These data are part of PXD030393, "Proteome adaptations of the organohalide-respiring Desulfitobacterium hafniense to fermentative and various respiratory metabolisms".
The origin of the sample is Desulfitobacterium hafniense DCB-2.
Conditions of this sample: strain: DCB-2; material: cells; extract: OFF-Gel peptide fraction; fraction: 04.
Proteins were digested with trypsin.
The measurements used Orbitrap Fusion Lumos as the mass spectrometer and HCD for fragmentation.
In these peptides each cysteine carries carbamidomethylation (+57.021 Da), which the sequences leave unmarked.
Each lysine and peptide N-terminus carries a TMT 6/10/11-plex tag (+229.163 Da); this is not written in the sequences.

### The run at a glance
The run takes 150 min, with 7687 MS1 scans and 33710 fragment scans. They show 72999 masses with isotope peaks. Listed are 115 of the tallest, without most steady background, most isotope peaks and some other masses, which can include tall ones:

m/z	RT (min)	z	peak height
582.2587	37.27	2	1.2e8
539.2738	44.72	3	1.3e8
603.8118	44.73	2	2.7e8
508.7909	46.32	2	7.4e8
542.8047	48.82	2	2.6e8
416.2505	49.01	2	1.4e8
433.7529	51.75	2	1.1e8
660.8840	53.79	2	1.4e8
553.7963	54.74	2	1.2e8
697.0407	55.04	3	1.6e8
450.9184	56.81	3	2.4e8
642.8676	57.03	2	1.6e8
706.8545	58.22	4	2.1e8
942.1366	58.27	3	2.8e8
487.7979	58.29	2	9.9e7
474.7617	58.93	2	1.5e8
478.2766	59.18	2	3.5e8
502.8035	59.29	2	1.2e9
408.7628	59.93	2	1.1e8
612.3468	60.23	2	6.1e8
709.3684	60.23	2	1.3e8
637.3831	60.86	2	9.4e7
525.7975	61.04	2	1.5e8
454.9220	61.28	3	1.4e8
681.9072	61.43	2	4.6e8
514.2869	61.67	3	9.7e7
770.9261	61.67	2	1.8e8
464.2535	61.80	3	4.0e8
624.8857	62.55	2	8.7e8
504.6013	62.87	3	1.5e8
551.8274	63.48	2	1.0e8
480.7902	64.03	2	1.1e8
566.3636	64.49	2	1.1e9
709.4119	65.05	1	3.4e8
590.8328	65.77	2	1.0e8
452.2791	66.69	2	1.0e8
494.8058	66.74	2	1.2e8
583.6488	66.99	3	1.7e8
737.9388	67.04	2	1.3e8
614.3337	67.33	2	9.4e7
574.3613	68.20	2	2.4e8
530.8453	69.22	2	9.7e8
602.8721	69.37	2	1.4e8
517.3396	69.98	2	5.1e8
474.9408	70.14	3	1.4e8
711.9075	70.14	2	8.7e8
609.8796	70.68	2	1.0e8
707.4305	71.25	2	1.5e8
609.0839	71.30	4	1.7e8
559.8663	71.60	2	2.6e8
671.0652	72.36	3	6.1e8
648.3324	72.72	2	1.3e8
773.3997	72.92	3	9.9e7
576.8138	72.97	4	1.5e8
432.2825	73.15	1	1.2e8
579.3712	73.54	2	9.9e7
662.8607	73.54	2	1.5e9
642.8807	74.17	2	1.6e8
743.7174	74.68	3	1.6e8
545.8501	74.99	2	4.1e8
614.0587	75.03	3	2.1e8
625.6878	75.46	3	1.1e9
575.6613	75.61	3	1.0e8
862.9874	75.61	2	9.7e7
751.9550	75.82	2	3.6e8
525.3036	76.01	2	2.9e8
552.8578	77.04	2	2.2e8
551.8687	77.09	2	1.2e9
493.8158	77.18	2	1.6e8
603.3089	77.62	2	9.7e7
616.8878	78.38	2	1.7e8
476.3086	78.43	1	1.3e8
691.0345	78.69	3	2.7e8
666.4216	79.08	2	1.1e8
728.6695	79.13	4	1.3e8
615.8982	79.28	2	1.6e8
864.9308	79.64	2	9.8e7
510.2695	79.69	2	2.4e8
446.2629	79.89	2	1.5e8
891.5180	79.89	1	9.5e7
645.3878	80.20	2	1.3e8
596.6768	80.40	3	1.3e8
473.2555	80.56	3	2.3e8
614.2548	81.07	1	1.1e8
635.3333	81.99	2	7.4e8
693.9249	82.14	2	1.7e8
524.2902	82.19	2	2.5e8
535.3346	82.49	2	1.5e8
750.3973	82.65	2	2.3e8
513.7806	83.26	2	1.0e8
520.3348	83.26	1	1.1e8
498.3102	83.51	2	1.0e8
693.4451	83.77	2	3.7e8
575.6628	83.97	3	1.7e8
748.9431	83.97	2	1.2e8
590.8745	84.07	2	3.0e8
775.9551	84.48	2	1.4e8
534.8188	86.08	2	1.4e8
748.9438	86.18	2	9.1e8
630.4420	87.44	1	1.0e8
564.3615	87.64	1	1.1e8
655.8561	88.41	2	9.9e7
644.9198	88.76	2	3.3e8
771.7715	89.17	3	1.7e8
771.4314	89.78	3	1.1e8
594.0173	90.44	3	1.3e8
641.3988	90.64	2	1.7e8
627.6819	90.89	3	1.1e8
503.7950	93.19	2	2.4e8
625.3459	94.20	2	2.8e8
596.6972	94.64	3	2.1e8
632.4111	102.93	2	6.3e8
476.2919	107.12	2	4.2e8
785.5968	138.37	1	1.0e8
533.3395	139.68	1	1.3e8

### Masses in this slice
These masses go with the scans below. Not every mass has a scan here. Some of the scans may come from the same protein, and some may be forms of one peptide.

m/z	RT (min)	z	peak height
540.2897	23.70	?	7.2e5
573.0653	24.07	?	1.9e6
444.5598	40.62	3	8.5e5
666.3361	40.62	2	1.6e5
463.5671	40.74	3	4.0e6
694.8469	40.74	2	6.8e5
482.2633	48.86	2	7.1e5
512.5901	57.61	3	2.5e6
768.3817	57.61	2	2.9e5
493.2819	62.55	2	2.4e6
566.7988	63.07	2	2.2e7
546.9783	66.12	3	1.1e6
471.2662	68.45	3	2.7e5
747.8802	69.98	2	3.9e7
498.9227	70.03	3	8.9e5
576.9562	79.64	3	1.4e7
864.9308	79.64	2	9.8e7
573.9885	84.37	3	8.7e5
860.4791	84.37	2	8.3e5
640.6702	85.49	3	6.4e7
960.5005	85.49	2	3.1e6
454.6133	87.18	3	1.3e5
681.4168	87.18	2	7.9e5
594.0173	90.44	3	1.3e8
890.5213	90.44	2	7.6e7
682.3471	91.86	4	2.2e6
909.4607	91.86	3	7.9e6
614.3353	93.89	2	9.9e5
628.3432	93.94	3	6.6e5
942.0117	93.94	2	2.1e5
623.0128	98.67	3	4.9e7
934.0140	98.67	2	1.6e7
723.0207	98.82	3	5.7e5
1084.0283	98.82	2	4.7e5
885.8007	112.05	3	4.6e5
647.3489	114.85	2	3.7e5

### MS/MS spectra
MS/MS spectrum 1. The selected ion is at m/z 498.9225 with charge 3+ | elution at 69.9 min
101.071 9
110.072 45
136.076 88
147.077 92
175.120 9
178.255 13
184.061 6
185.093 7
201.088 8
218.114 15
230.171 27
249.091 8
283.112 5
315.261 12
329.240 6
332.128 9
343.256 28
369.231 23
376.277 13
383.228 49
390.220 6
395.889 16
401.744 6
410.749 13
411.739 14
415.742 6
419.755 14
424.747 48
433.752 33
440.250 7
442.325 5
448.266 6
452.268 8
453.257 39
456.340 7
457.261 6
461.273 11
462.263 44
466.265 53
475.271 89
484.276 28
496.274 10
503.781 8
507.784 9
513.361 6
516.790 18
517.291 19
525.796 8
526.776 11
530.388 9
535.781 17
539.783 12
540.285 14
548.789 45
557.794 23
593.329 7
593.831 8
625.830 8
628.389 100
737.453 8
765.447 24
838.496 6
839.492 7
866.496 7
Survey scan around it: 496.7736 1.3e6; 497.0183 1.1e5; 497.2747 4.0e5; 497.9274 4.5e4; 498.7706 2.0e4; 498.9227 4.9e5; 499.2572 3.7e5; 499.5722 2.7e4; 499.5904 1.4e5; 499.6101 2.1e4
Candidate: IIGDHTTM(ox)YAQ - almost certain, 99%
Explained peaks:
  101.071 Imm-Q
  110.072 Imm-H
  136.076 Imm-Y
  147.077 y1
  201.088 y2-NH3
  218.114 y2
  230.171 tag ion
  249.091 internal-TM(ox)
  315.261 a1
  343.256 b1
  383.228 b5++
  424.747 b6-H2O++
  433.752 b6++
  456.340 b2
  475.271 b7-H2O++
  484.276 b7++
  513.361 b3
  548.789 b8-H2O++
  557.794 b8++
  628.389 b4
  737.453 a5
  765.447 b5
  838.496 a6
  866.496 b6

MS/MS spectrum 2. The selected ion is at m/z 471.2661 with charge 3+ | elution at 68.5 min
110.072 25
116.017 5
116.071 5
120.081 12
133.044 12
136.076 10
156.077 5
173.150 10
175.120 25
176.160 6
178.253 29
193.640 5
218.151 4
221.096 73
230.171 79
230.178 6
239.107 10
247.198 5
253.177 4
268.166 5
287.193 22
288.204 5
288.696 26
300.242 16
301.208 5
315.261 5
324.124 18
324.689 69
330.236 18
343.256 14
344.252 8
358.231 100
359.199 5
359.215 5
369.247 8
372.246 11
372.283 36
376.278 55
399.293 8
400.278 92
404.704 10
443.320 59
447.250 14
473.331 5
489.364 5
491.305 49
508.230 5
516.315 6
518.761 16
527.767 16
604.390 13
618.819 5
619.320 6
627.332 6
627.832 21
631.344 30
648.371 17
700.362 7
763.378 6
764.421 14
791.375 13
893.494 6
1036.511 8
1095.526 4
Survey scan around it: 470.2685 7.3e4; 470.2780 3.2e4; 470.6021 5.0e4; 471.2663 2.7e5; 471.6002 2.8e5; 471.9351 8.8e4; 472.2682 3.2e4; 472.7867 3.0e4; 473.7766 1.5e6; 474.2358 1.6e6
Candidate: RFDCLDK - almost certain, 99%
Explained peaks:
  120.081 Imm-F
  133.044 Imm-C(cam)
  193.640 b1++
  230.171 tag ion
  324.689 b3++
  376.278 y1
  404.704 b4++
  491.305 y2
  516.315 b2-NH3
  518.761 b6++
  604.390 y3
  631.344 b3-NH3
  648.371 b3
  764.421 y4
  791.375 b4-NH3
  1036.511 b6

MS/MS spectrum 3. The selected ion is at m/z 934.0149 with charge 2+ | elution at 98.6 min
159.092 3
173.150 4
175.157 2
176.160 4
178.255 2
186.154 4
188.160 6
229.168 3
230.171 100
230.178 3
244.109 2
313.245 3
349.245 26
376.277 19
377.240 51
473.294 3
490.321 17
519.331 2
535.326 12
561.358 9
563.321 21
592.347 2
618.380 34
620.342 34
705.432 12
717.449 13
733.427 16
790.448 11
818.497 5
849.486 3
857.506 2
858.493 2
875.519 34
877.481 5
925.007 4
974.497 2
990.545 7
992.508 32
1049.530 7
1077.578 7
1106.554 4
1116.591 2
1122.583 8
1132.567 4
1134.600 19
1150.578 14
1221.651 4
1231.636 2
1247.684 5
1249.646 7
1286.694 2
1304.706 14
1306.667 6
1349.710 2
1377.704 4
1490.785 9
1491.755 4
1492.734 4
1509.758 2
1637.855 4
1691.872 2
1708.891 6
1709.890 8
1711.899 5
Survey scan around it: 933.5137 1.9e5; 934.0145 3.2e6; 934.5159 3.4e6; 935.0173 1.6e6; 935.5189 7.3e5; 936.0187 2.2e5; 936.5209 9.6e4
Candidate: FWGLGSDGTVGANK - almost certain, 99%
Explained peaks:
  159.092 Imm-W
  230.171 tag ion
  244.109 internal-WG
  349.245 a1
  376.277 y1
  377.240 b1
  473.294 y2-NH3
  490.321 y2
  535.326 a2
  561.358 y3
  563.321 b2
  592.347 a3
  618.380 y4
  620.342 b3
  705.432 a4
  717.449 y5
  733.427 b4
  790.448 b5
  818.497 y6
  849.486 a6
  857.506 y7-H2O
  858.493 y7-NH3
  875.519 y7
  877.481 b6
  925.007 parent-H2O++
  974.497 b7-H2O
  990.545 y8
  992.508 b7
  1049.530 b8
  1077.578 y9
  1116.591 y10-H2O
  1122.583 a9
  1132.567 b9-H2O
  1134.600 y10
  1150.578 b9
  1221.651 a10
  1231.636 b10-H2O
  1247.684 y11
  1249.646 b10
  1286.694 y12-H2O
  1304.706 y12
  1306.667 b11
  1349.710 a12
  1377.704 b12
  1490.785 y13
  1491.755 b13

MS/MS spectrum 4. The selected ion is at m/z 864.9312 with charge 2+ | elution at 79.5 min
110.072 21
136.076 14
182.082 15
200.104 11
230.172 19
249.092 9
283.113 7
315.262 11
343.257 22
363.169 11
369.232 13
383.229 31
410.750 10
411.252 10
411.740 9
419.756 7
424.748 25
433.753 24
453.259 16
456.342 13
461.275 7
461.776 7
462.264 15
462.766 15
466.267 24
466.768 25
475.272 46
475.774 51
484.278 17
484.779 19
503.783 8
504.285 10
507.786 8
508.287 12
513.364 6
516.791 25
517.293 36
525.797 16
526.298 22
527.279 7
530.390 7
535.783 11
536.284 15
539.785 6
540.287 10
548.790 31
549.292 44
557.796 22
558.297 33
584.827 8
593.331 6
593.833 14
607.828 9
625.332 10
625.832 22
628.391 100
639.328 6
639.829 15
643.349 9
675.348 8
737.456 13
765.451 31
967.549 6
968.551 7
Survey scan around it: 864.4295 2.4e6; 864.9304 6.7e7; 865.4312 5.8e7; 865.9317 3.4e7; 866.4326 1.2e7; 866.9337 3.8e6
Against scan 1, the neutral mass is about 234.10 Da heavier. The peaks in common include that scan's b1, b2, b3, b4, b5, b6++, b7++ and b8++.
Candidate: IIGDHTTM(ox)YAQAY - almost certain, 99%
Explained peaks:
  110.072 Imm-H
  136.076 Imm-Y
  182.082 y1
  230.172 tag ion
  315.262 a1
  343.257 b1
  363.169 y3-H2O
  424.748 b6-H2O++
  433.753 b6++
  456.342 b2
  475.272 b7-H2O++
  475.774 b7-H2O++ iso1
  484.278 b7++
  484.779 b7++ iso1
  513.364 b3
  548.790 b8-H2O++
  557.796 b8++
  628.391 b4
  639.328 b9++
  737.456 a5
  765.451 b5
  967.549 b7
  968.551 b7 iso1

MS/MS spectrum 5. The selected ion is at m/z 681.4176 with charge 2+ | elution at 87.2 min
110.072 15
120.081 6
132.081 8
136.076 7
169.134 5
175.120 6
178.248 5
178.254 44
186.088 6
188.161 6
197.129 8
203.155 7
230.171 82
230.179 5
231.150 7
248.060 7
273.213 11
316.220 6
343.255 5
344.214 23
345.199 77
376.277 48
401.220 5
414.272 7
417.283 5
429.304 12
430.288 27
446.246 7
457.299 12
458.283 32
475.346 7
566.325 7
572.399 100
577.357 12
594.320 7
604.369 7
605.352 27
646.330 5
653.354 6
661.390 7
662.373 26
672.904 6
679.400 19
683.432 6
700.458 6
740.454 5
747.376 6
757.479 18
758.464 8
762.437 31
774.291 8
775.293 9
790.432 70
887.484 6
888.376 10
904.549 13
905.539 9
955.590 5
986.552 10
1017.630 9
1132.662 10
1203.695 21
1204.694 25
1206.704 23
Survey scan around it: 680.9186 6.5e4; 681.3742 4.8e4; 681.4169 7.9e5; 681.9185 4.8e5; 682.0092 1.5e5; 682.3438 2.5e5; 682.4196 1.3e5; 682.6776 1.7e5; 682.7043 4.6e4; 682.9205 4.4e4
Candidate: N(deam)IFGQPVK - almost certain, 99%
Explained peaks:
  120.081 Imm-F
  169.134 internal-PV-CO
  186.088 internal-GQ
  197.129 internal-PV
  230.171 tag ion
  345.199 b1
  376.277 y1
  430.288 a2
  458.283 b2
  475.346 y2
  572.399 y3
  577.357 a3
  605.352 b3
  662.373 b4
  672.904 parent-NH3++
  683.432 y4-NH3
  700.458 y4
  740.454 y5-NH3
  757.479 y5
  762.437 a5
  790.432 b5
  887.484 b6
  904.549 y6
  986.552 b7
  1017.630 y7

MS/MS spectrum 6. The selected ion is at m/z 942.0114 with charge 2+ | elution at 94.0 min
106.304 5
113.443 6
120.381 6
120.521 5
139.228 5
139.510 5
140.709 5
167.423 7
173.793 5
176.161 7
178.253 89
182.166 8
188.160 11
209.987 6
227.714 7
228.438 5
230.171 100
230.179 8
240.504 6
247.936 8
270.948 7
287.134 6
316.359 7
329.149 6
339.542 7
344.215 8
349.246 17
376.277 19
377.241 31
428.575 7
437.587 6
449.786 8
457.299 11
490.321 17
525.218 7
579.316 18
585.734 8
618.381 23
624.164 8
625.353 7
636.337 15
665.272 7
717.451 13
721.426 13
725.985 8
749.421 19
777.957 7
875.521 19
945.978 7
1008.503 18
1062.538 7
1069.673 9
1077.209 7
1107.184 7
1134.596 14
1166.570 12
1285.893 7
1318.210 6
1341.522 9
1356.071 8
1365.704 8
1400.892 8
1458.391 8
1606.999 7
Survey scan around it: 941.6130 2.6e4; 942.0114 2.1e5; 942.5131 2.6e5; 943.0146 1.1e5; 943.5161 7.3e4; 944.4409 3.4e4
Compared with scan 3, the neutral mass is about 15.99 Da heavier. Recurring here: that scan's b1, y1, y2, y4, y5, y7 and y10. Shifted by that mass: scan 3's b2 to 579.316, b3 to 636.337, b4 to 749.421, b7 to 1008.503, b9 to 1166.570.
Candidate: FW(ox)GLGSDGTVGANK - highly likely, 90%
Explained peaks:
  230.171 tag ion
  349.246 a1
  376.277 y1
  377.241 b1
  490.321 y2
  579.316 b2
  618.381 y4
  636.337 b3
  717.451 y5
  721.426 a4
  749.421 b4
  875.521 y7
  1008.503 b7
  1134.596 y10
  1166.570 b9

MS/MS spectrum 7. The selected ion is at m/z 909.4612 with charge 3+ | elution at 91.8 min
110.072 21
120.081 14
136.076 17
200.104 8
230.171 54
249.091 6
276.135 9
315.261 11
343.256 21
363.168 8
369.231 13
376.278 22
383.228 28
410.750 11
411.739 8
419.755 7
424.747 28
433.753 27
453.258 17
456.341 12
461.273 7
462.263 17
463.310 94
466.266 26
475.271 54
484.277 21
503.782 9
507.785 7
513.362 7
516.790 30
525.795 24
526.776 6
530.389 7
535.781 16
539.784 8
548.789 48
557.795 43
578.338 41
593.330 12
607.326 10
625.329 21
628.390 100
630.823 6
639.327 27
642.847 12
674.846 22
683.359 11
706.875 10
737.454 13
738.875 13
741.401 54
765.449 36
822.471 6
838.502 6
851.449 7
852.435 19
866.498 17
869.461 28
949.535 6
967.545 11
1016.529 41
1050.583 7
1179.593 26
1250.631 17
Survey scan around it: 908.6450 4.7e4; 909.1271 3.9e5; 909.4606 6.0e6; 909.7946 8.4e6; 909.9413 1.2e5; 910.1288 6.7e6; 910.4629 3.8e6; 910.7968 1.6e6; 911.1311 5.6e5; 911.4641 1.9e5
Relative to scan 4, this peptide measures about 997.51 Da heavier. Shared peaks include scan 4's b3, b4, b5, b6++, b7, b7++, b8++ and b9++. Shifted by that mass: that scan's y1 to 1179.593 (y7 here).
Candidate: IIGDHTTM(ox)YAQAYFQYDSK - almost certain, 99%
Explained peaks:
  110.072 Imm-H
  120.081 Imm-F
  136.076 Imm-Y
  200.104 internal-AQ
  230.171 tag ion
  249.091 internal-TM(ox)
  276.135 internal-FQ
  315.261 a1
  343.256 b1
  363.168 internal-YAQ
  376.278 y1
  383.228 b5++
  424.747 b6-H2O++
  433.753 b6++
  456.341 b2
  463.310 y2
  475.271 b7-H2O++
  484.277 b7++
  513.362 b3
  548.789 b8-H2O++
  557.795 b8++
  578.338 y3
  628.390 b4
  639.327 b9++
  674.846 b10++
  737.454 a5
  738.875 b11++
  741.401 y4
  765.449 b5
  838.502 a6
  851.449 y5-H2O
  852.435 y5-NH3
  866.498 b6
  869.461 y5
  949.535 b7-H2O
  967.545 b7
  1016.529 y6
  1050.583 b8-CH4SO
  1179.593 y7
  1250.631 y8

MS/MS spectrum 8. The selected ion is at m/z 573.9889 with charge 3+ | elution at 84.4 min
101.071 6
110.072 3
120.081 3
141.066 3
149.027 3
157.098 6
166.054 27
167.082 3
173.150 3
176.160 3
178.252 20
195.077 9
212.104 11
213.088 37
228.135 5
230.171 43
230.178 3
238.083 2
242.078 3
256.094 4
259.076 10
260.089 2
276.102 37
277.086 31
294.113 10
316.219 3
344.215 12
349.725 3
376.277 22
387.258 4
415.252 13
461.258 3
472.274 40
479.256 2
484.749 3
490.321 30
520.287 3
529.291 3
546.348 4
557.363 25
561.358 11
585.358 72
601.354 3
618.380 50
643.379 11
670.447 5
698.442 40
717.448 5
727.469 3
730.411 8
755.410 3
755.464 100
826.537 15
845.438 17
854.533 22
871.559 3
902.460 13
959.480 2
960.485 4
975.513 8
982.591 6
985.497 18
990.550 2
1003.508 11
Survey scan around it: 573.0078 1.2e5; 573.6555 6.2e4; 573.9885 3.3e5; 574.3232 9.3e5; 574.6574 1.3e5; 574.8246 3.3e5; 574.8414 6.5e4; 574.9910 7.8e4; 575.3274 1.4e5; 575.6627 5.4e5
Compared with scan 3, the neutral mass is about 147.07 Da lighter. Recurring here: that scan's y1, y2, y3, y4, y5 and y8. Moved by the same mass: scan 3's b5 to 643.379 (b4 here), b6 to 730.411 (b5 here), b7 to 845.438 (b6 here), b8 to 902.460 (b7 here), b9 to 1003.508 (b8 here).
Candidate: WGLGSDGTVGANK - almost certain, 99%
Explained peaks:
  228.135 internal-GLG
  230.171 tag ion
  242.078 internal-GSD-H2O
  260.089 internal-GSD
  376.277 y1
  490.321 y2
  561.358 y3
  601.354 y4-NH3
  618.380 y4
  643.379 b4
  717.448 y5
  730.411 b5
  845.438 b6
  902.460 b7
  975.513 a8
  985.497 b8-H2O
  990.550 y8
  1003.508 b8

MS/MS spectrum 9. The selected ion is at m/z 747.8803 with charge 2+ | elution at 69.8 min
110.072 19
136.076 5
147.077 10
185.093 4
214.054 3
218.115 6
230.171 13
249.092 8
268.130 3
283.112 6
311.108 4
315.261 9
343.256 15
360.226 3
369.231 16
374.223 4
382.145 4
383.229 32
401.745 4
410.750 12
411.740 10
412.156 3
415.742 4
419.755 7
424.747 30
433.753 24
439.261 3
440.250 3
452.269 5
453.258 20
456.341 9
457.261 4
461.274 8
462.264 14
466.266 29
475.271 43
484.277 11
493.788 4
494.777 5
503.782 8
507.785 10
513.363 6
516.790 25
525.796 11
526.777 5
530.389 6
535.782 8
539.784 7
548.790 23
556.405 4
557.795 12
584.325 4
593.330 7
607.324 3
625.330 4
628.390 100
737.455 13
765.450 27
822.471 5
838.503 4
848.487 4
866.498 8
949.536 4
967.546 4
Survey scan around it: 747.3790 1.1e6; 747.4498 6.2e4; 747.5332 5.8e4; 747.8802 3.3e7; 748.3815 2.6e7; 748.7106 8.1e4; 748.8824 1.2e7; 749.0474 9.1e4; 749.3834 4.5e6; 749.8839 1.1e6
The same neutral mass as scan 1, at another charge and at about the same time. Shared peaks include that scan's b5, b5++, b6, b6++, b7++, b8++, y1 and y2.
Candidate: IIGDHTTM(ox)YAQ - almost certain, 99%
Explained peaks:
  110.072 Imm-H
  136.076 Imm-Y
  147.077 y1
  218.115 y2
  230.171 tag ion
  249.092 internal-TM(ox)
  283.112 internal-M(ox)Y-CO
  311.108 internal-M(ox)Y
  315.261 a1
  343.256 b1
  374.223 b5-H2O++
  382.145 internal-M(ox)YA
  383.229 b5++
  412.156 internal-TM(ox)Y
  424.747 b6-H2O++
  433.753 b6++
  456.341 b2
  475.271 b7-H2O++
  484.277 b7++
  513.363 b3
  548.790 b8-H2O++
  557.795 b8++
  628.390 b4
  737.455 a5
  765.450 b5
  838.503 a6
  848.487 b6-H2O
  866.498 b6
  949.536 b7-H2O
  967.546 b7

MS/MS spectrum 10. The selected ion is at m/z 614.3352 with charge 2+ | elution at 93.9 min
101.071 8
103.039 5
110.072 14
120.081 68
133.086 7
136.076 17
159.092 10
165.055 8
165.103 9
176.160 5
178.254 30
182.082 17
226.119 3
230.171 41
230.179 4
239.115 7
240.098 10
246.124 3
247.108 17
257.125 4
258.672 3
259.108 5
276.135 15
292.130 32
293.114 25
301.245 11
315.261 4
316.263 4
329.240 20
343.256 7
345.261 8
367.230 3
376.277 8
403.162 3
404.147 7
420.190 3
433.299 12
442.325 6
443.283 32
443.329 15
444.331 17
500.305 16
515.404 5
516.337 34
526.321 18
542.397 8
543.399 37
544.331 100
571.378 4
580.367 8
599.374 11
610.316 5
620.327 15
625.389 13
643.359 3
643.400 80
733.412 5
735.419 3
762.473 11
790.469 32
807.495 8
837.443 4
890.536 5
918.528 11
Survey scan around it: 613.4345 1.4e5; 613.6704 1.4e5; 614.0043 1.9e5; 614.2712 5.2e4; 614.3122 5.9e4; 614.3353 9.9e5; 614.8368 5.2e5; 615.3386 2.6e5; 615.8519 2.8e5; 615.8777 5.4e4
Candidate: VNTVFQQY - almost certain, 99%
Explained peaks:
  101.071 Imm-Q
  120.081 Imm-F
  136.076 Imm-Y
  182.082 y1
  230.171 tag ion
  257.125 internal-QQ
  276.135 internal-FQ
  292.130 y2-H2O
  293.114 y2-NH3
  301.245 a1
  329.240 b1
  420.190 y3-H2O
  443.283 b2
  516.337 a3
  526.321 b3-H2O
  544.331 b3
  625.389 b4-H2O
  643.400 b4
  762.473 a5
  790.469 b5
  890.536 a6
  918.528 b6

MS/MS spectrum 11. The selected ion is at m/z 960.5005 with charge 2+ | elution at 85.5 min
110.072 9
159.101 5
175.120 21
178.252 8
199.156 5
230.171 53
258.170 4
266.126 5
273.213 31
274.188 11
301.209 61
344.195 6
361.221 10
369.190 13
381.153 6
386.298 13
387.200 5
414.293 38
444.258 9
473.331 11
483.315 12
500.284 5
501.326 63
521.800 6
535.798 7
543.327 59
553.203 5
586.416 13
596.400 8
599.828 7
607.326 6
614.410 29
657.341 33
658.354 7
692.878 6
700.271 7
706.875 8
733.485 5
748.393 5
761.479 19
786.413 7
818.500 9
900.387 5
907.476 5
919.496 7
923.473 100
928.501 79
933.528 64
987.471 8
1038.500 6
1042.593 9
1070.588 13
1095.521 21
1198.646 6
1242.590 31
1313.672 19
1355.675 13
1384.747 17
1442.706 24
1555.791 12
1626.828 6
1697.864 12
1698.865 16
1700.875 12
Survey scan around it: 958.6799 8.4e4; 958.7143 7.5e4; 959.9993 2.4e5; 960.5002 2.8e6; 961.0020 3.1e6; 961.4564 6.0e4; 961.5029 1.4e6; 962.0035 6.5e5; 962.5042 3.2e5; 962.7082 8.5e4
Candidate: ALSIFGDHQDVM(ox)SVR - almost certain, 99%
Explained peaks:
  110.072 Imm-H
  175.120 y1
  230.171 tag ion
  266.126 internal-HQ
  273.213 a1
  274.188 y2
  301.209 b1
  344.195 y3-NH3
  361.221 y3
  381.153 internal-DHQ
  386.298 a2
  414.293 b2
  444.258 y4-CH4SO
  473.331 a3
  483.315 b3-H2O
  501.326 b3
  535.798 b8++
  543.327 y5-CH4SO
  586.416 a4
  596.400 b4-H2O
  599.828 b9++
  607.326 y5
  614.410 b4
  657.341 b10++
  658.354 y6-CH4SO
  706.875 b11++
  733.485 a5
  761.479 b5
  786.413 y7-CH4SO
  818.500 b6
  923.473 y8-CH4SO
  928.501 parent-CH4SO++
  933.528 b7
  987.471 y8
  1038.500 y9-CH4SO
  1042.593 a8
  1070.588 b8
  1095.521 y10-CH4SO
  1198.646 b9
  1242.590 y11-CH4SO
  1313.672 b10
  1355.675 y12-CH4SO
  1442.706 y13-CH4SO
  1555.791 y14-CH4SO

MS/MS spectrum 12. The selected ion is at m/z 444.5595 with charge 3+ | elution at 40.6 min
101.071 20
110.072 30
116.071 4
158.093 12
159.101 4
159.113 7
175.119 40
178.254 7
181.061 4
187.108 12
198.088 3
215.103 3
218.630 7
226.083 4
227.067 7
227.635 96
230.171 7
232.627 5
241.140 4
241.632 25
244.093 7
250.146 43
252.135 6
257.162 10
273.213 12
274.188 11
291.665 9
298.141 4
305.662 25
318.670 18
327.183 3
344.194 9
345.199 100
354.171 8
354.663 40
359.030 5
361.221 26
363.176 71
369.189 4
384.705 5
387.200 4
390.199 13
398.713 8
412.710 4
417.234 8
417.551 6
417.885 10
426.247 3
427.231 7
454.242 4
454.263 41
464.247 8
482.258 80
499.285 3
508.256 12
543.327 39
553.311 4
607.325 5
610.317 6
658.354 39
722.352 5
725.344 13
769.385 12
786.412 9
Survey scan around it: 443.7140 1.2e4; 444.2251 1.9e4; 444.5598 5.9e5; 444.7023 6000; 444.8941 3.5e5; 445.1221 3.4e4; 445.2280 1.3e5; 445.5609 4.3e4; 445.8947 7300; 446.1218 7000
Against scan 11, this peptide measures about 588.33 Da lighter. Recurring here: scan 11's y1, y2, y3 and y5. Shifted by that mass, divided by the ion's charge: that scan's b7 to 345.199 (b1 here), b8 to 482.258 (b2 here), b8++ to 241.632 (b2++ here), b9 to 610.317 (b3 here), b9++ to 305.662 (b3++ here).
Candidate: DHQDVM(ox)SVR - almost certain, 99%
Explained peaks:
  101.071 Imm-Q
  110.072 Imm-H
  158.093 y1-NH3
  159.113 internal-SV-CO
  175.119 y1
  187.108 internal-SV
  215.103 internal-DV
  230.171 tag ion
  232.627 b2-H2O++
  241.632 b2++
  244.093 internal-QD
  257.162 y2-NH3
  274.188 y2
  305.662 b3++
  344.194 y3-NH3
  345.199 b1
  354.171 b4-H2O++
  354.663 b4-NH3++
  361.221 y3
  363.176 b4++
  412.710 b5++
  454.263 a2
  464.247 b2-H2O
  482.258 b2
  508.256 y4
  543.327 y5-CH4SO
  607.325 y5
  610.317 b3
  658.354 y6-CH4SO
  722.352 y6
  725.344 b4
  786.412 y7-CH4SO

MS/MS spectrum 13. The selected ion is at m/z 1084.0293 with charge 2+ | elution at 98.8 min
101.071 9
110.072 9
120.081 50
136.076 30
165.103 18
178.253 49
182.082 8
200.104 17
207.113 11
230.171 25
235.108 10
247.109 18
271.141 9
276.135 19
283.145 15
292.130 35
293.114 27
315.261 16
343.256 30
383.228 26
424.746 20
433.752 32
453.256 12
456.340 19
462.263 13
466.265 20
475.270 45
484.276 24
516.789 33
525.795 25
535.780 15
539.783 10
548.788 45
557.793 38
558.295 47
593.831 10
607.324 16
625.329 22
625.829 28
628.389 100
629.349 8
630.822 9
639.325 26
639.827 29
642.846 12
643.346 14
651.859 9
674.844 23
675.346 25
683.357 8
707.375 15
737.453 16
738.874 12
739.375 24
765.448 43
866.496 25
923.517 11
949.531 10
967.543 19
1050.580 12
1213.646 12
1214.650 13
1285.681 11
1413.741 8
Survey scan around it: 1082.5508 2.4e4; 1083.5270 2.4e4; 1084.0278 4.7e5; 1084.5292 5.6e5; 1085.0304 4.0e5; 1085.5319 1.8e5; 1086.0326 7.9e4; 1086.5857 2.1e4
Against scan 4, the neutral mass is about 438.20 Da heavier. The peaks in common include that scan's b1, b2, b4, b5, b7, b8++, b9++ and y1.
Candidate: IIGDHTTM(ox)YAQAYFQY - almost certain, 99%
Explained peaks:
  101.071 Imm-Q
  110.072 Imm-H
  120.081 Imm-F
  136.076 Imm-Y
  182.082 y1
  230.171 tag ion
  271.141 internal-AQA
  292.130 y2-H2O
  293.114 y2-NH3
  315.261 a1
  343.256 b1
  456.340 b2
  548.788 b8-H2O++
  557.793 b8++
  558.295 b8++ iso1
  628.389 b4
  639.325 b9++
  639.827 b9++ iso1
  674.844 b10++
  675.346 b10++ iso1
  737.453 a5
  738.874 b11++
  765.448 b5
  866.496 b6
  949.531 b7-H2O
  967.543 b7
  1050.580 b8-CH4SO
  1213.646 b9-CH4SO
  1214.650 b9-CH4SO iso1

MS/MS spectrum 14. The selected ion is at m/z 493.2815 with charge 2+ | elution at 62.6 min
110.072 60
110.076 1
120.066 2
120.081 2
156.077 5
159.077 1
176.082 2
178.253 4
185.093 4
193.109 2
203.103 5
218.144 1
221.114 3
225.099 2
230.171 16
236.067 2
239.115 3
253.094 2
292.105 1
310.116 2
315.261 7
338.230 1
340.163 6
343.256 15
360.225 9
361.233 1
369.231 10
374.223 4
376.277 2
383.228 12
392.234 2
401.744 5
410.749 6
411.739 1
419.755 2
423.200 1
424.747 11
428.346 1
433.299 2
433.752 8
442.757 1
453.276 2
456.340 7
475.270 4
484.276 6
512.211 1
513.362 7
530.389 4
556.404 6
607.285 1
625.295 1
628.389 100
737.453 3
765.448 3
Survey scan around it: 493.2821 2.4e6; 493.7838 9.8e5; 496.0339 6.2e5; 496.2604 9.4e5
Relative to scan 1, the neutral mass is about 509.20 Da lighter. The peaks in common include that scan's b1, b2, b3, b4, b5, b5++ and b6++.
Candidate: IIGDHTT - almost certain, 98%
Explained peaks:
  110.072 Imm-H
  120.066 y1
  203.103 y2-H2O
  221.114 y2
  225.099 internal-DH-CO
  230.171 tag ion
  239.115 internal-HT
  253.094 internal-DH
  310.116 internal-GDH
  315.261 a1
  340.163 y3-H2O
  343.256 b1
  374.223 b5-H2O++
  383.228 b5++
  423.200 internal-IGDH
  424.747 b6-H2O++
  428.346 a2
  433.752 b6++
  456.340 b2
  484.276 parent-H2O++
  512.211 y5-H2O
  513.362 b3
  625.295 y6-H2O
  628.389 b4
  737.453 a5
  765.448 b5

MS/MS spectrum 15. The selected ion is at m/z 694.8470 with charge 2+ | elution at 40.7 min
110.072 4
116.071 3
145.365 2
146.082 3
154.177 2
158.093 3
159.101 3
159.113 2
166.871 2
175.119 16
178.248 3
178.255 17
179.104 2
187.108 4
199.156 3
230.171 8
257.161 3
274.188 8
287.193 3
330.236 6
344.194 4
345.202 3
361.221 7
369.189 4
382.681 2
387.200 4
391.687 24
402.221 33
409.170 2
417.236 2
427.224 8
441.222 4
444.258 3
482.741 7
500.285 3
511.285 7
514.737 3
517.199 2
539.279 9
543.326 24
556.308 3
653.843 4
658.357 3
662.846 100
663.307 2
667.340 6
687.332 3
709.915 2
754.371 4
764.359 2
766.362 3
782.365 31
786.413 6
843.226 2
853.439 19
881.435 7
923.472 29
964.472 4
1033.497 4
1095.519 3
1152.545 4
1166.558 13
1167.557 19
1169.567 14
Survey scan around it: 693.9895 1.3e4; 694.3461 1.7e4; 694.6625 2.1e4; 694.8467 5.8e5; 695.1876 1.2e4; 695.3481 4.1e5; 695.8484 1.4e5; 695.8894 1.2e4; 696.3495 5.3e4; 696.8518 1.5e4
Against scan 12, this peptide measures about 57.02 Da heavier. The peaks in common include that scan's y1, y2 and y3. Moved by the same mass, divided by the ion's charge: that scan's b1 to 402.221 (b2 here), b2 to 539.279 (b3 here), b3 to 667.340 (b4 here), b4 to 782.365 (b5 here), b4++ to 391.687 (b5++ here).
Candidate: GDHQDVM(ox)SVR - almost certain, 99%
Explained peaks:
  110.072 Imm-H
  158.093 y1-NH3
  175.119 y1
  230.171 tag ion
  257.161 y2-NH3
  274.188 y2
  287.193 b1
  344.194 y3-NH3
  361.221 y3
  382.681 b5-H2O++
  391.687 b5++
  402.221 b2
  441.222 b6++
  444.258 y4-CH4SO
  511.285 a3
  514.737 b7++
  539.279 b3
  543.326 y5-CH4SO
  658.357 y6-CH4SO
  662.846 parent-CH4SO++
  667.340 b4
  754.371 a5
  764.359 b5-H2O
  782.365 b5
  786.413 y7-CH4SO
  853.439 a6
  881.435 b6
  923.472 y8-CH4SO
  964.472 b7-CH4SO

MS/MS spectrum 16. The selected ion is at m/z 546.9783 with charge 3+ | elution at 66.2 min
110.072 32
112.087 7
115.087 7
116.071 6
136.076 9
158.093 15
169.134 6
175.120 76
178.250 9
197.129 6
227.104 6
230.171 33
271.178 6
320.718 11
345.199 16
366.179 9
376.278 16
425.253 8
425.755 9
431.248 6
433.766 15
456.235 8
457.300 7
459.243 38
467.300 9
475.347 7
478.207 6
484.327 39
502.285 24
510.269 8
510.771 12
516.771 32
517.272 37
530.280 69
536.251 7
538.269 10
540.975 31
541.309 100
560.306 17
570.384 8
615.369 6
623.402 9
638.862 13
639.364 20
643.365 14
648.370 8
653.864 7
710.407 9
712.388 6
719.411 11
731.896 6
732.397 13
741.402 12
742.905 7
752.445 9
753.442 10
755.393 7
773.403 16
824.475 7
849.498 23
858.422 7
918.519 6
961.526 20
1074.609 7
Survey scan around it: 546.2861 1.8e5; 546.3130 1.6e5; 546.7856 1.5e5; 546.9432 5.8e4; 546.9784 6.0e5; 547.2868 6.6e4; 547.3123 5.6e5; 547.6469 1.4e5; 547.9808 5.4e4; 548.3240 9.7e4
Candidate: not identified

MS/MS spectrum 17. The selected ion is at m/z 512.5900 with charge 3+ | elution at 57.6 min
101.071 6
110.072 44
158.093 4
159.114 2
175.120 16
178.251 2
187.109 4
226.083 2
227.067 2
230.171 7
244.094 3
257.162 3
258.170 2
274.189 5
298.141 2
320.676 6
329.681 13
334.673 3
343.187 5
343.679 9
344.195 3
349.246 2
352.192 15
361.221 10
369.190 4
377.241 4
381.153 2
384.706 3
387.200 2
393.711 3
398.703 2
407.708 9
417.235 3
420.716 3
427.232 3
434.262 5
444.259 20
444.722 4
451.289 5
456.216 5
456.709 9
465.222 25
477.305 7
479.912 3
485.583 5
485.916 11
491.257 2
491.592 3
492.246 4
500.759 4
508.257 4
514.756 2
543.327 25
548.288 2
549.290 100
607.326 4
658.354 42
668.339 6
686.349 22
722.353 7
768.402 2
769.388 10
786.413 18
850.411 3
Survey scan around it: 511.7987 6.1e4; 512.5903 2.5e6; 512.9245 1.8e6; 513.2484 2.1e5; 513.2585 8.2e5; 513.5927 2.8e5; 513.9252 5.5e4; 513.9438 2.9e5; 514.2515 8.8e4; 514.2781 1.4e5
Compared with scan 15, this peptide measures about 147.07 Da heavier. Shared peaks include that scan's y1, y2 and y3. Shifted by that mass, divided by the ion's charge: scan 15's b1 to 434.262 (b2 here), b2 to 549.290 (b3 here), b3 to 686.349 (b4 here), b5++ to 465.222 (b6++ here), b6++ to 514.756 (b7++ here).
Candidate: FGDHQDVM(ox)SVR - almost certain, 99%
Explained peaks:
  101.071 Imm-Q
  110.072 Imm-H
  158.093 y1-NH3
  159.114 internal-SV-CO
  175.120 y1
  187.109 internal-SV
  230.171 tag ion
  244.094 internal-QD
  257.162 y2-NH3
  274.189 y2
  334.673 b4-H2O++
  343.679 b4++
  344.195 y3-NH3
  349.246 a1
  361.221 y3
  377.241 b1
  381.153 internal-DHQ
  398.703 b5-H2O++
  407.708 b5++
  434.262 b2
  444.259 y4-CH4SO
  456.216 b6-H2O++
  456.709 b6-NH3++
  465.222 b6++
  491.257 parent-CH4SO+++
  491.592 parent-CH4SO+++ iso1
  508.257 y4
  514.756 b7++
  543.327 y5-CH4SO
  549.290 b3
  607.326 y5
  658.354 a4
  668.339 b4-H2O
  686.349 b4
  722.353 y6
  786.413 y7-CH4SO
  850.411 y7

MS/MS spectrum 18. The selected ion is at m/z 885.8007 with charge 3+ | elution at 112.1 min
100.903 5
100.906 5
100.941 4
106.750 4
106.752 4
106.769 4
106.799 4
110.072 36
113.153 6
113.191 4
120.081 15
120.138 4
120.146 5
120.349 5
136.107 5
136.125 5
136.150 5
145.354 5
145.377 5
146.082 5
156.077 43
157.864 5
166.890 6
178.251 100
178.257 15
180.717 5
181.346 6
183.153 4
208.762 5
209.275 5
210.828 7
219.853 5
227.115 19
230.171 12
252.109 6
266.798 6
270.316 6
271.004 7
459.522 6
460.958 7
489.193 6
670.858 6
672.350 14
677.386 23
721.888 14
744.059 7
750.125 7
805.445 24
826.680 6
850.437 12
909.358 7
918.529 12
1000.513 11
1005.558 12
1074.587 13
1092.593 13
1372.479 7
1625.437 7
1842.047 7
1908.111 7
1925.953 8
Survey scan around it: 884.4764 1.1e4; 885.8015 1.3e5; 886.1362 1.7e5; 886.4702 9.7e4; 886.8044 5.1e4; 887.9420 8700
Candidate: ATGFAQLSSHNVQEALDLGFIAH - highly likely, 90%
Explained peaks:
  110.072 Imm-H
  120.081 Imm-F
  156.077 y1
  227.115 y2
  230.171 tag ion
  672.350 b11++
  677.386 b5
  721.888 b12++
  805.445 b6
  850.437 b14++
  918.529 b7
  1005.558 b8
  1074.587 b9-H2O
  1092.593 b9

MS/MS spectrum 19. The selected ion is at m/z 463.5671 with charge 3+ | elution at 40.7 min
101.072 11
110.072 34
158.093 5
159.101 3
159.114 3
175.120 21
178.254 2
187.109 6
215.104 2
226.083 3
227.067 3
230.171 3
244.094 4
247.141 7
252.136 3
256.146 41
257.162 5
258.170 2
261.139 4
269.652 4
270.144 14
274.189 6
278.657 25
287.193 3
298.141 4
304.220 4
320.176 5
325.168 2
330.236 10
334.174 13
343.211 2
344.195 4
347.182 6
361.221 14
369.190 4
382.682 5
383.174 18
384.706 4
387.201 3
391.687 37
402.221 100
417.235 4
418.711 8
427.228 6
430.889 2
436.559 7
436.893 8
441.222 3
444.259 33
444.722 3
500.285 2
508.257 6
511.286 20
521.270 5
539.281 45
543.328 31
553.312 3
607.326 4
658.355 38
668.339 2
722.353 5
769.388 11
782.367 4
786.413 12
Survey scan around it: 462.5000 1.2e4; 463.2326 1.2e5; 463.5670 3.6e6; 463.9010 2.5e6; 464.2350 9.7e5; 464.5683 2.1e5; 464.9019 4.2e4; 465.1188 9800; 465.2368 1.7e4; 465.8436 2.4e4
The same neutral mass as scan 15, in a different charge state and at about the same time. Shared peaks include scan 15's b2, b3, b5, b5++, b6++, y1, y2 and y3.
Candidate: GDHQDVM(ox)SVR - almost certain, 99%
Explained peaks:
  101.072 Imm-Q
  110.072 Imm-H
  158.093 y1-NH3
  159.114 internal-SV-CO
  175.120 y1
  187.109 internal-SV
  215.104 internal-DV
  230.171 tag ion
  244.094 internal-QD
  257.162 y2-NH3
  261.139 b3-H2O++
  270.144 b3++
  274.189 y2
  287.193 b1
  325.168 b4-H2O++
  334.174 b4++
  343.211 y3-H2O
  344.195 y3-NH3
  361.221 y3
  382.682 b5-H2O++
  383.174 b5-NH3++
  391.687 b5++
  402.221 b2
  441.222 b6++
  444.259 y4-CH4SO
  508.257 y4
  511.286 a3
  521.270 b3-H2O
  539.281 b3
  543.328 y5-CH4SO
  607.326 y5
  658.355 y6-CH4SO
  722.353 y6
  782.367 b5
  786.413 y7-CH4SO

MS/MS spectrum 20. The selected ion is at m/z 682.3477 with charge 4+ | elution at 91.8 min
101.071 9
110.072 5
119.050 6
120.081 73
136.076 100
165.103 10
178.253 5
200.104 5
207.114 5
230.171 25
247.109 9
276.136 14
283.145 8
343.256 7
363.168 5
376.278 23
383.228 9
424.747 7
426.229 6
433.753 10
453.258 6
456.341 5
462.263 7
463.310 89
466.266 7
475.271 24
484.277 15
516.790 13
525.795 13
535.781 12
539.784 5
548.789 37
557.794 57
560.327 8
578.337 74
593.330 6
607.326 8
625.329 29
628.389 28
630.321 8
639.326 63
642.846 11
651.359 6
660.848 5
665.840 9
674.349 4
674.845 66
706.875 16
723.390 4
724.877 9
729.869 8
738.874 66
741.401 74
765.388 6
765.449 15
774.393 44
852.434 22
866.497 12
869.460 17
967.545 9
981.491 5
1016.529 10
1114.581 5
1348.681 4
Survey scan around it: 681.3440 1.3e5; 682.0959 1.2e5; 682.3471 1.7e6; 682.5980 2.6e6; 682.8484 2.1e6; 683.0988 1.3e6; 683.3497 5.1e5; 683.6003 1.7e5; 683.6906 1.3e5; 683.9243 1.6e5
Same neutral mass as scan 7, at another charge and at about the same time. Shared peaks include scan 7's b10++, b11++, y1, y2, y3, y4, y5 and y6.
Candidate: IIGDHTTM(ox)YAQAYFQYDSK - almost certain, 99%
Explained peaks:
  101.071 Imm-Q
  110.072 Imm-H
  120.081 Imm-F
  136.076 Imm-Y
  200.104 internal-AQ
  230.171 tag ion
  276.136 internal-FQ
  343.256 b1
  363.168 internal-YAQ
  376.278 y1
  383.228 b5++
  424.747 b6-H2O++
  426.229 y5-H2O++
  433.753 b6++
  456.341 b2
  463.310 y2
  475.271 b7-H2O++
  484.277 b7++
  548.789 b8-H2O++
  557.794 b8++
  560.327 y3-H2O
  578.337 y3
  628.389 b4
  630.321 b9-H2O++
  639.326 b9++
  665.840 b10-H2O++
  674.845 b10++
  723.390 y4-H2O
  729.869 b11-H2O++
  738.874 b11++
  741.401 y4
  765.388 b12-H2O++
  765.449 b5
  774.393 b12++
  852.434 y5-NH3
  866.497 b6
  869.460 y5
  967.545 b7
  1016.529 y6
  1114.581 b8
  1348.681 b10

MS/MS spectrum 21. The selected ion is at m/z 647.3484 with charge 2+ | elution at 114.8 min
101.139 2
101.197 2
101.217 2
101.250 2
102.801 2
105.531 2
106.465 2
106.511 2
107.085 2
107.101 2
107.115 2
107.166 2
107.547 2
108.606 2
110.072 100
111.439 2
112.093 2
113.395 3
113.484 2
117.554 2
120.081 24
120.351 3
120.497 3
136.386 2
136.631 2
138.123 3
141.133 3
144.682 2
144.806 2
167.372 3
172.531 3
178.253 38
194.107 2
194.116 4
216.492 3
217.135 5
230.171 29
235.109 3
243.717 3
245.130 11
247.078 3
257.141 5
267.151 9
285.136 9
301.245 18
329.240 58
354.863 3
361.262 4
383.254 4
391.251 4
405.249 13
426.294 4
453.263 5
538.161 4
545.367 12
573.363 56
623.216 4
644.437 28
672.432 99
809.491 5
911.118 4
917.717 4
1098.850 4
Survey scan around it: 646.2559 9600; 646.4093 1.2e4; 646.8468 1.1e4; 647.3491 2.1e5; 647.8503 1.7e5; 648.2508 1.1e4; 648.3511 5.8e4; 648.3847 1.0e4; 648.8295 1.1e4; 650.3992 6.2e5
Candidate: VPFVHFFDG - more likely than not, 80%
Explained peaks:
  110.072 Imm-H
  120.081 Imm-F
  217.135 internal-PF-CO
  230.171 tag ion
  245.130 internal-PF
  257.141 internal-HF-CO
  285.136 internal-HF
  301.245 a1
  329.240 b1
  405.249 b5++
  426.294 b2
  545.367 a3
  573.363 b3
  644.437 a4
  672.432 b4
  809.491 b5

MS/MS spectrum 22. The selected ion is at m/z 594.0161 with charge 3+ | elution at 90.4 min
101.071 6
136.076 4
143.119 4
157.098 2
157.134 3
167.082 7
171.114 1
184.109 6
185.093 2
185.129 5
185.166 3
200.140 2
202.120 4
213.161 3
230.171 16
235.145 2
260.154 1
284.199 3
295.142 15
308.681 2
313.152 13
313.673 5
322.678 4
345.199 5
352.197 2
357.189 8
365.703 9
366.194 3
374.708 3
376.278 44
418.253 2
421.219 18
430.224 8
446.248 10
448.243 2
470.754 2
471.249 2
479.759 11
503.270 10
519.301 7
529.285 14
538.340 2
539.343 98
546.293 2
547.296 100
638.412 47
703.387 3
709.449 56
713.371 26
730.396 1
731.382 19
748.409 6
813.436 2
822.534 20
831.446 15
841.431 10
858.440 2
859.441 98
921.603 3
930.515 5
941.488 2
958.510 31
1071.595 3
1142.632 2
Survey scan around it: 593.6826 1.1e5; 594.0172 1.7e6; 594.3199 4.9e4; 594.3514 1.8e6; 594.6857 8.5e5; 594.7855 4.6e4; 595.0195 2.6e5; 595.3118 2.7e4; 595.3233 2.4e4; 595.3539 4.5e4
Candidate: DTTPSQVLAVYK - almost certain, 99%
Explained peaks:
  101.071 Imm-Q
  136.076 Imm-Y
  143.119 internal-AV-CO
  157.098 internal-PS-CO
  157.134 internal-LA-CO
  167.082 internal-PS-H2O
  171.114 internal-AV
  185.093 internal-PS
  185.129 internal-LA
  185.166 internal-VL-CO
  213.161 internal-VL
  230.171 tag ion
  284.199 internal-VLA
  295.142 internal-PSQ-H2O
  313.152 internal-PSQ
  345.199 b1
  376.278 y1
  418.253 a2
  446.248 b2
  519.301 a3
  529.285 b3-H2O
  539.343 y2
  547.296 b3
  638.412 y3
  703.387 a5
  709.449 y4
  713.371 b5-H2O
  731.382 b5
  822.534 y5
  831.446 a6
  841.431 b6-H2O
  859.441 b6
  921.603 y6
  930.515 a7
  941.488 b7-NH3
  958.510 b7
  1071.595 b8
  1142.632 b9

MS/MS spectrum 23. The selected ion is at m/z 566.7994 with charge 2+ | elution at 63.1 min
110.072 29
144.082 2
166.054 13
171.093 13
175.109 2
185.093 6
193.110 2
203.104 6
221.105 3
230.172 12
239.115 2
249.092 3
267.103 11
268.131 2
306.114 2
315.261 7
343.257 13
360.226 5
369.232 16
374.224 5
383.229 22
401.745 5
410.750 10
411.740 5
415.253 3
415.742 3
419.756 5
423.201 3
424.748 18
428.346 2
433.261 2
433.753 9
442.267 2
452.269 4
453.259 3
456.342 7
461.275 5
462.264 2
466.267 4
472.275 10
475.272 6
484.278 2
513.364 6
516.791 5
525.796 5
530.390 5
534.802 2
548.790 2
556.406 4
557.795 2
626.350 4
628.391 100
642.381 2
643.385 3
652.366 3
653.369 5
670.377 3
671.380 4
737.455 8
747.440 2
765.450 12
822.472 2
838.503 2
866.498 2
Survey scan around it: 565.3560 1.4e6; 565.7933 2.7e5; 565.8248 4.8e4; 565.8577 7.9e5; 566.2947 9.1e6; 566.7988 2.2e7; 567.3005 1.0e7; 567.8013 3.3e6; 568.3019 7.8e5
Against scan 1, this peptide measures about 362.16 Da lighter. The peaks in common include that scan's b2, b3, b4, b5, b5++, b6, b6++ and b7++.
Candidate: IIGDHTTM(ox) - almost certain, 99%
Explained peaks:
  110.072 Imm-H
  166.054 y1
  203.104 y2-CH4SO
  221.105 internal-HT-H2O
  230.172 tag ion
  239.115 internal-HT
  249.092 y2-H2O
  267.103 y2
  315.261 a1
  343.257 b1
  374.224 b5-H2O++
  383.229 b5++
  423.201 internal-IGDH
  424.748 b6-H2O++
  428.346 a2
  433.753 b6++
  456.342 b2
  475.272 b7-H2O++
  484.278 b7++
  513.364 b3
  534.802 parent-CH4SO++
  557.795 parent-H2O++
  628.391 b4
  737.455 a5
  747.440 b5-H2O
  765.450 b5
  838.503 a6
  866.498 b6

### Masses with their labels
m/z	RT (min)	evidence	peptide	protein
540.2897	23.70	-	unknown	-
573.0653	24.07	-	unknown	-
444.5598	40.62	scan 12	DHQDVM(ox)SVR	Pyruvate:ferredoxin oxidoreductase (B8FY18)
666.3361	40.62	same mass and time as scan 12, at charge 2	DHQDVM(ox)SVR	Pyruvate:ferredoxin oxidoreductase (B8FY18)
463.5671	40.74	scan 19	GDHQDVM(ox)SVR	Pyruvate:ferredoxin oxidoreductase (B8FY18)
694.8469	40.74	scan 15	GDHQDVM(ox)SVR	Pyruvate:ferredoxin oxidoreductase (B8FY18)
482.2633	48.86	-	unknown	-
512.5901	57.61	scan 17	FGDHQDVM(ox)SVR	Pyruvate:ferredoxin oxidoreductase (B8FY18)
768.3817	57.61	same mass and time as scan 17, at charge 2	FGDHQDVM(ox)SVR	Pyruvate:ferredoxin oxidoreductase (B8FY18)
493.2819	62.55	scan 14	IIGDHTT	Pyruvate:ferredoxin oxidoreductase (B8FY18)
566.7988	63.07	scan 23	IIGDHTTM(ox)	Pyruvate:ferredoxin oxidoreductase (B8FY18)
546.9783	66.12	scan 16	unknown	-
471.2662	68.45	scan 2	RFDCLDK	potA
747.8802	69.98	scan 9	IIGDHTTM(ox)YAQ	Pyruvate:ferredoxin oxidoreductase (B8FY18)
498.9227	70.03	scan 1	IIGDHTTM(ox)YAQ	Pyruvate:ferredoxin oxidoreductase (B8FY18)
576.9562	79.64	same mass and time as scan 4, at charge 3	IIGDHTTM(ox)YAQAY	Pyruvate:ferredoxin oxidoreductase (B8FY18)
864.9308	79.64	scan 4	IIGDHTTM(ox)YAQAY	Pyruvate:ferredoxin oxidoreductase (B8FY18)
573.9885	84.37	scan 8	WGLGSDGTVGANK	Pyruvate:ferredoxin oxidoreductase (B8FY18)
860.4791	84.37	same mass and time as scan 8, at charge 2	WGLGSDGTVGANK	Pyruvate:ferredoxin oxidoreductase (B8FY18)
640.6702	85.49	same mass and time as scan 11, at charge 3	ALSIFGDHQDVM(ox)SVR	Pyruvate:ferredoxin oxidoreductase (B8FY18)
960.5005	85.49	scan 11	ALSIFGDHQDVM(ox)SVR	Pyruvate:ferredoxin oxidoreductase (B8FY18)
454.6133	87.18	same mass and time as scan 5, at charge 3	N(deam)IFGQPVK	Pyruvate:ferredoxin oxidoreductase (B8FY18)
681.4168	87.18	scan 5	N(deam)IFGQPVK	Pyruvate:ferredoxin oxidoreductase (B8FY18)
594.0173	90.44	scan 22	DTTPSQVLAVYK	Pyruvate:ferredoxin oxidoreductase (B8FY18)
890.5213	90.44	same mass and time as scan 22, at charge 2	DTTPSQVLAVYK	Pyruvate:ferredoxin oxidoreductase (B8FY18)
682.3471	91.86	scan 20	IIGDHTTM(ox)YAQAYFQYDSK	Pyruvate:ferredoxin oxidoreductase (B8FY18)
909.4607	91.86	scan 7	IIGDHTTM(ox)YAQAYFQYDSK	Pyruvate:ferredoxin oxidoreductase (B8FY18)
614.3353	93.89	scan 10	VNTVFQQY	potA
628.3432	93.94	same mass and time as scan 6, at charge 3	FW(ox)GLGSDGTVGANK	Pyruvate:ferredoxin oxidoreductase (B8FY18)
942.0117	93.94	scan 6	FW(ox)GLGSDGTVGANK	Pyruvate:ferredoxin oxidoreductase (B8FY18)
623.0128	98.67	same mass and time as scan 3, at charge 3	FWGLGSDGTVGANK	Pyruvate:ferredoxin oxidoreductase (B8FY18)
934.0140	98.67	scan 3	FWGLGSDGTVGANK	Pyruvate:ferredoxin oxidoreductase (B8FY18)
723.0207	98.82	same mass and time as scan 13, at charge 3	IIGDHTTM(ox)YAQAYFQY	Pyruvate:ferredoxin oxidoreductase (B8FY18)
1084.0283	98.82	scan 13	IIGDHTTM(ox)YAQAYFQY	Pyruvate:ferredoxin oxidoreductase (B8FY18)
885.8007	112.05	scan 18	ATGFAQLSSHNVQEALDLGFIAH	Pyruvate:ferredoxin oxidoreductase (B8FY18)
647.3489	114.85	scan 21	VPFVHFFDG (uncertain)	Pyruvate:ferredoxin oxidoreductase (B8FY18), if the peptide is right

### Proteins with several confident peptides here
- Scans 1, 3, 4, 5, 6, 7, 8, 9, 11, 12, 13, 14, 15, 17, 18, 19, 20, 22 and 23: 15 peptides of Pyruvate:ferredoxin oxidoreductase (Dhaf_0054, B8FY18). These scans cover residues 49-56, 119-156, 367-378, 420-433 and 438-456 of its 1176 residues. Scan 21 may belong here too.
- Scans 2 and 10: 2 peptides of Spermidine/putrescine import ATP-binding protein PotA (potA, Q24XJ2). These scans cover residues 79-86 and 258-264 of its 348 residues.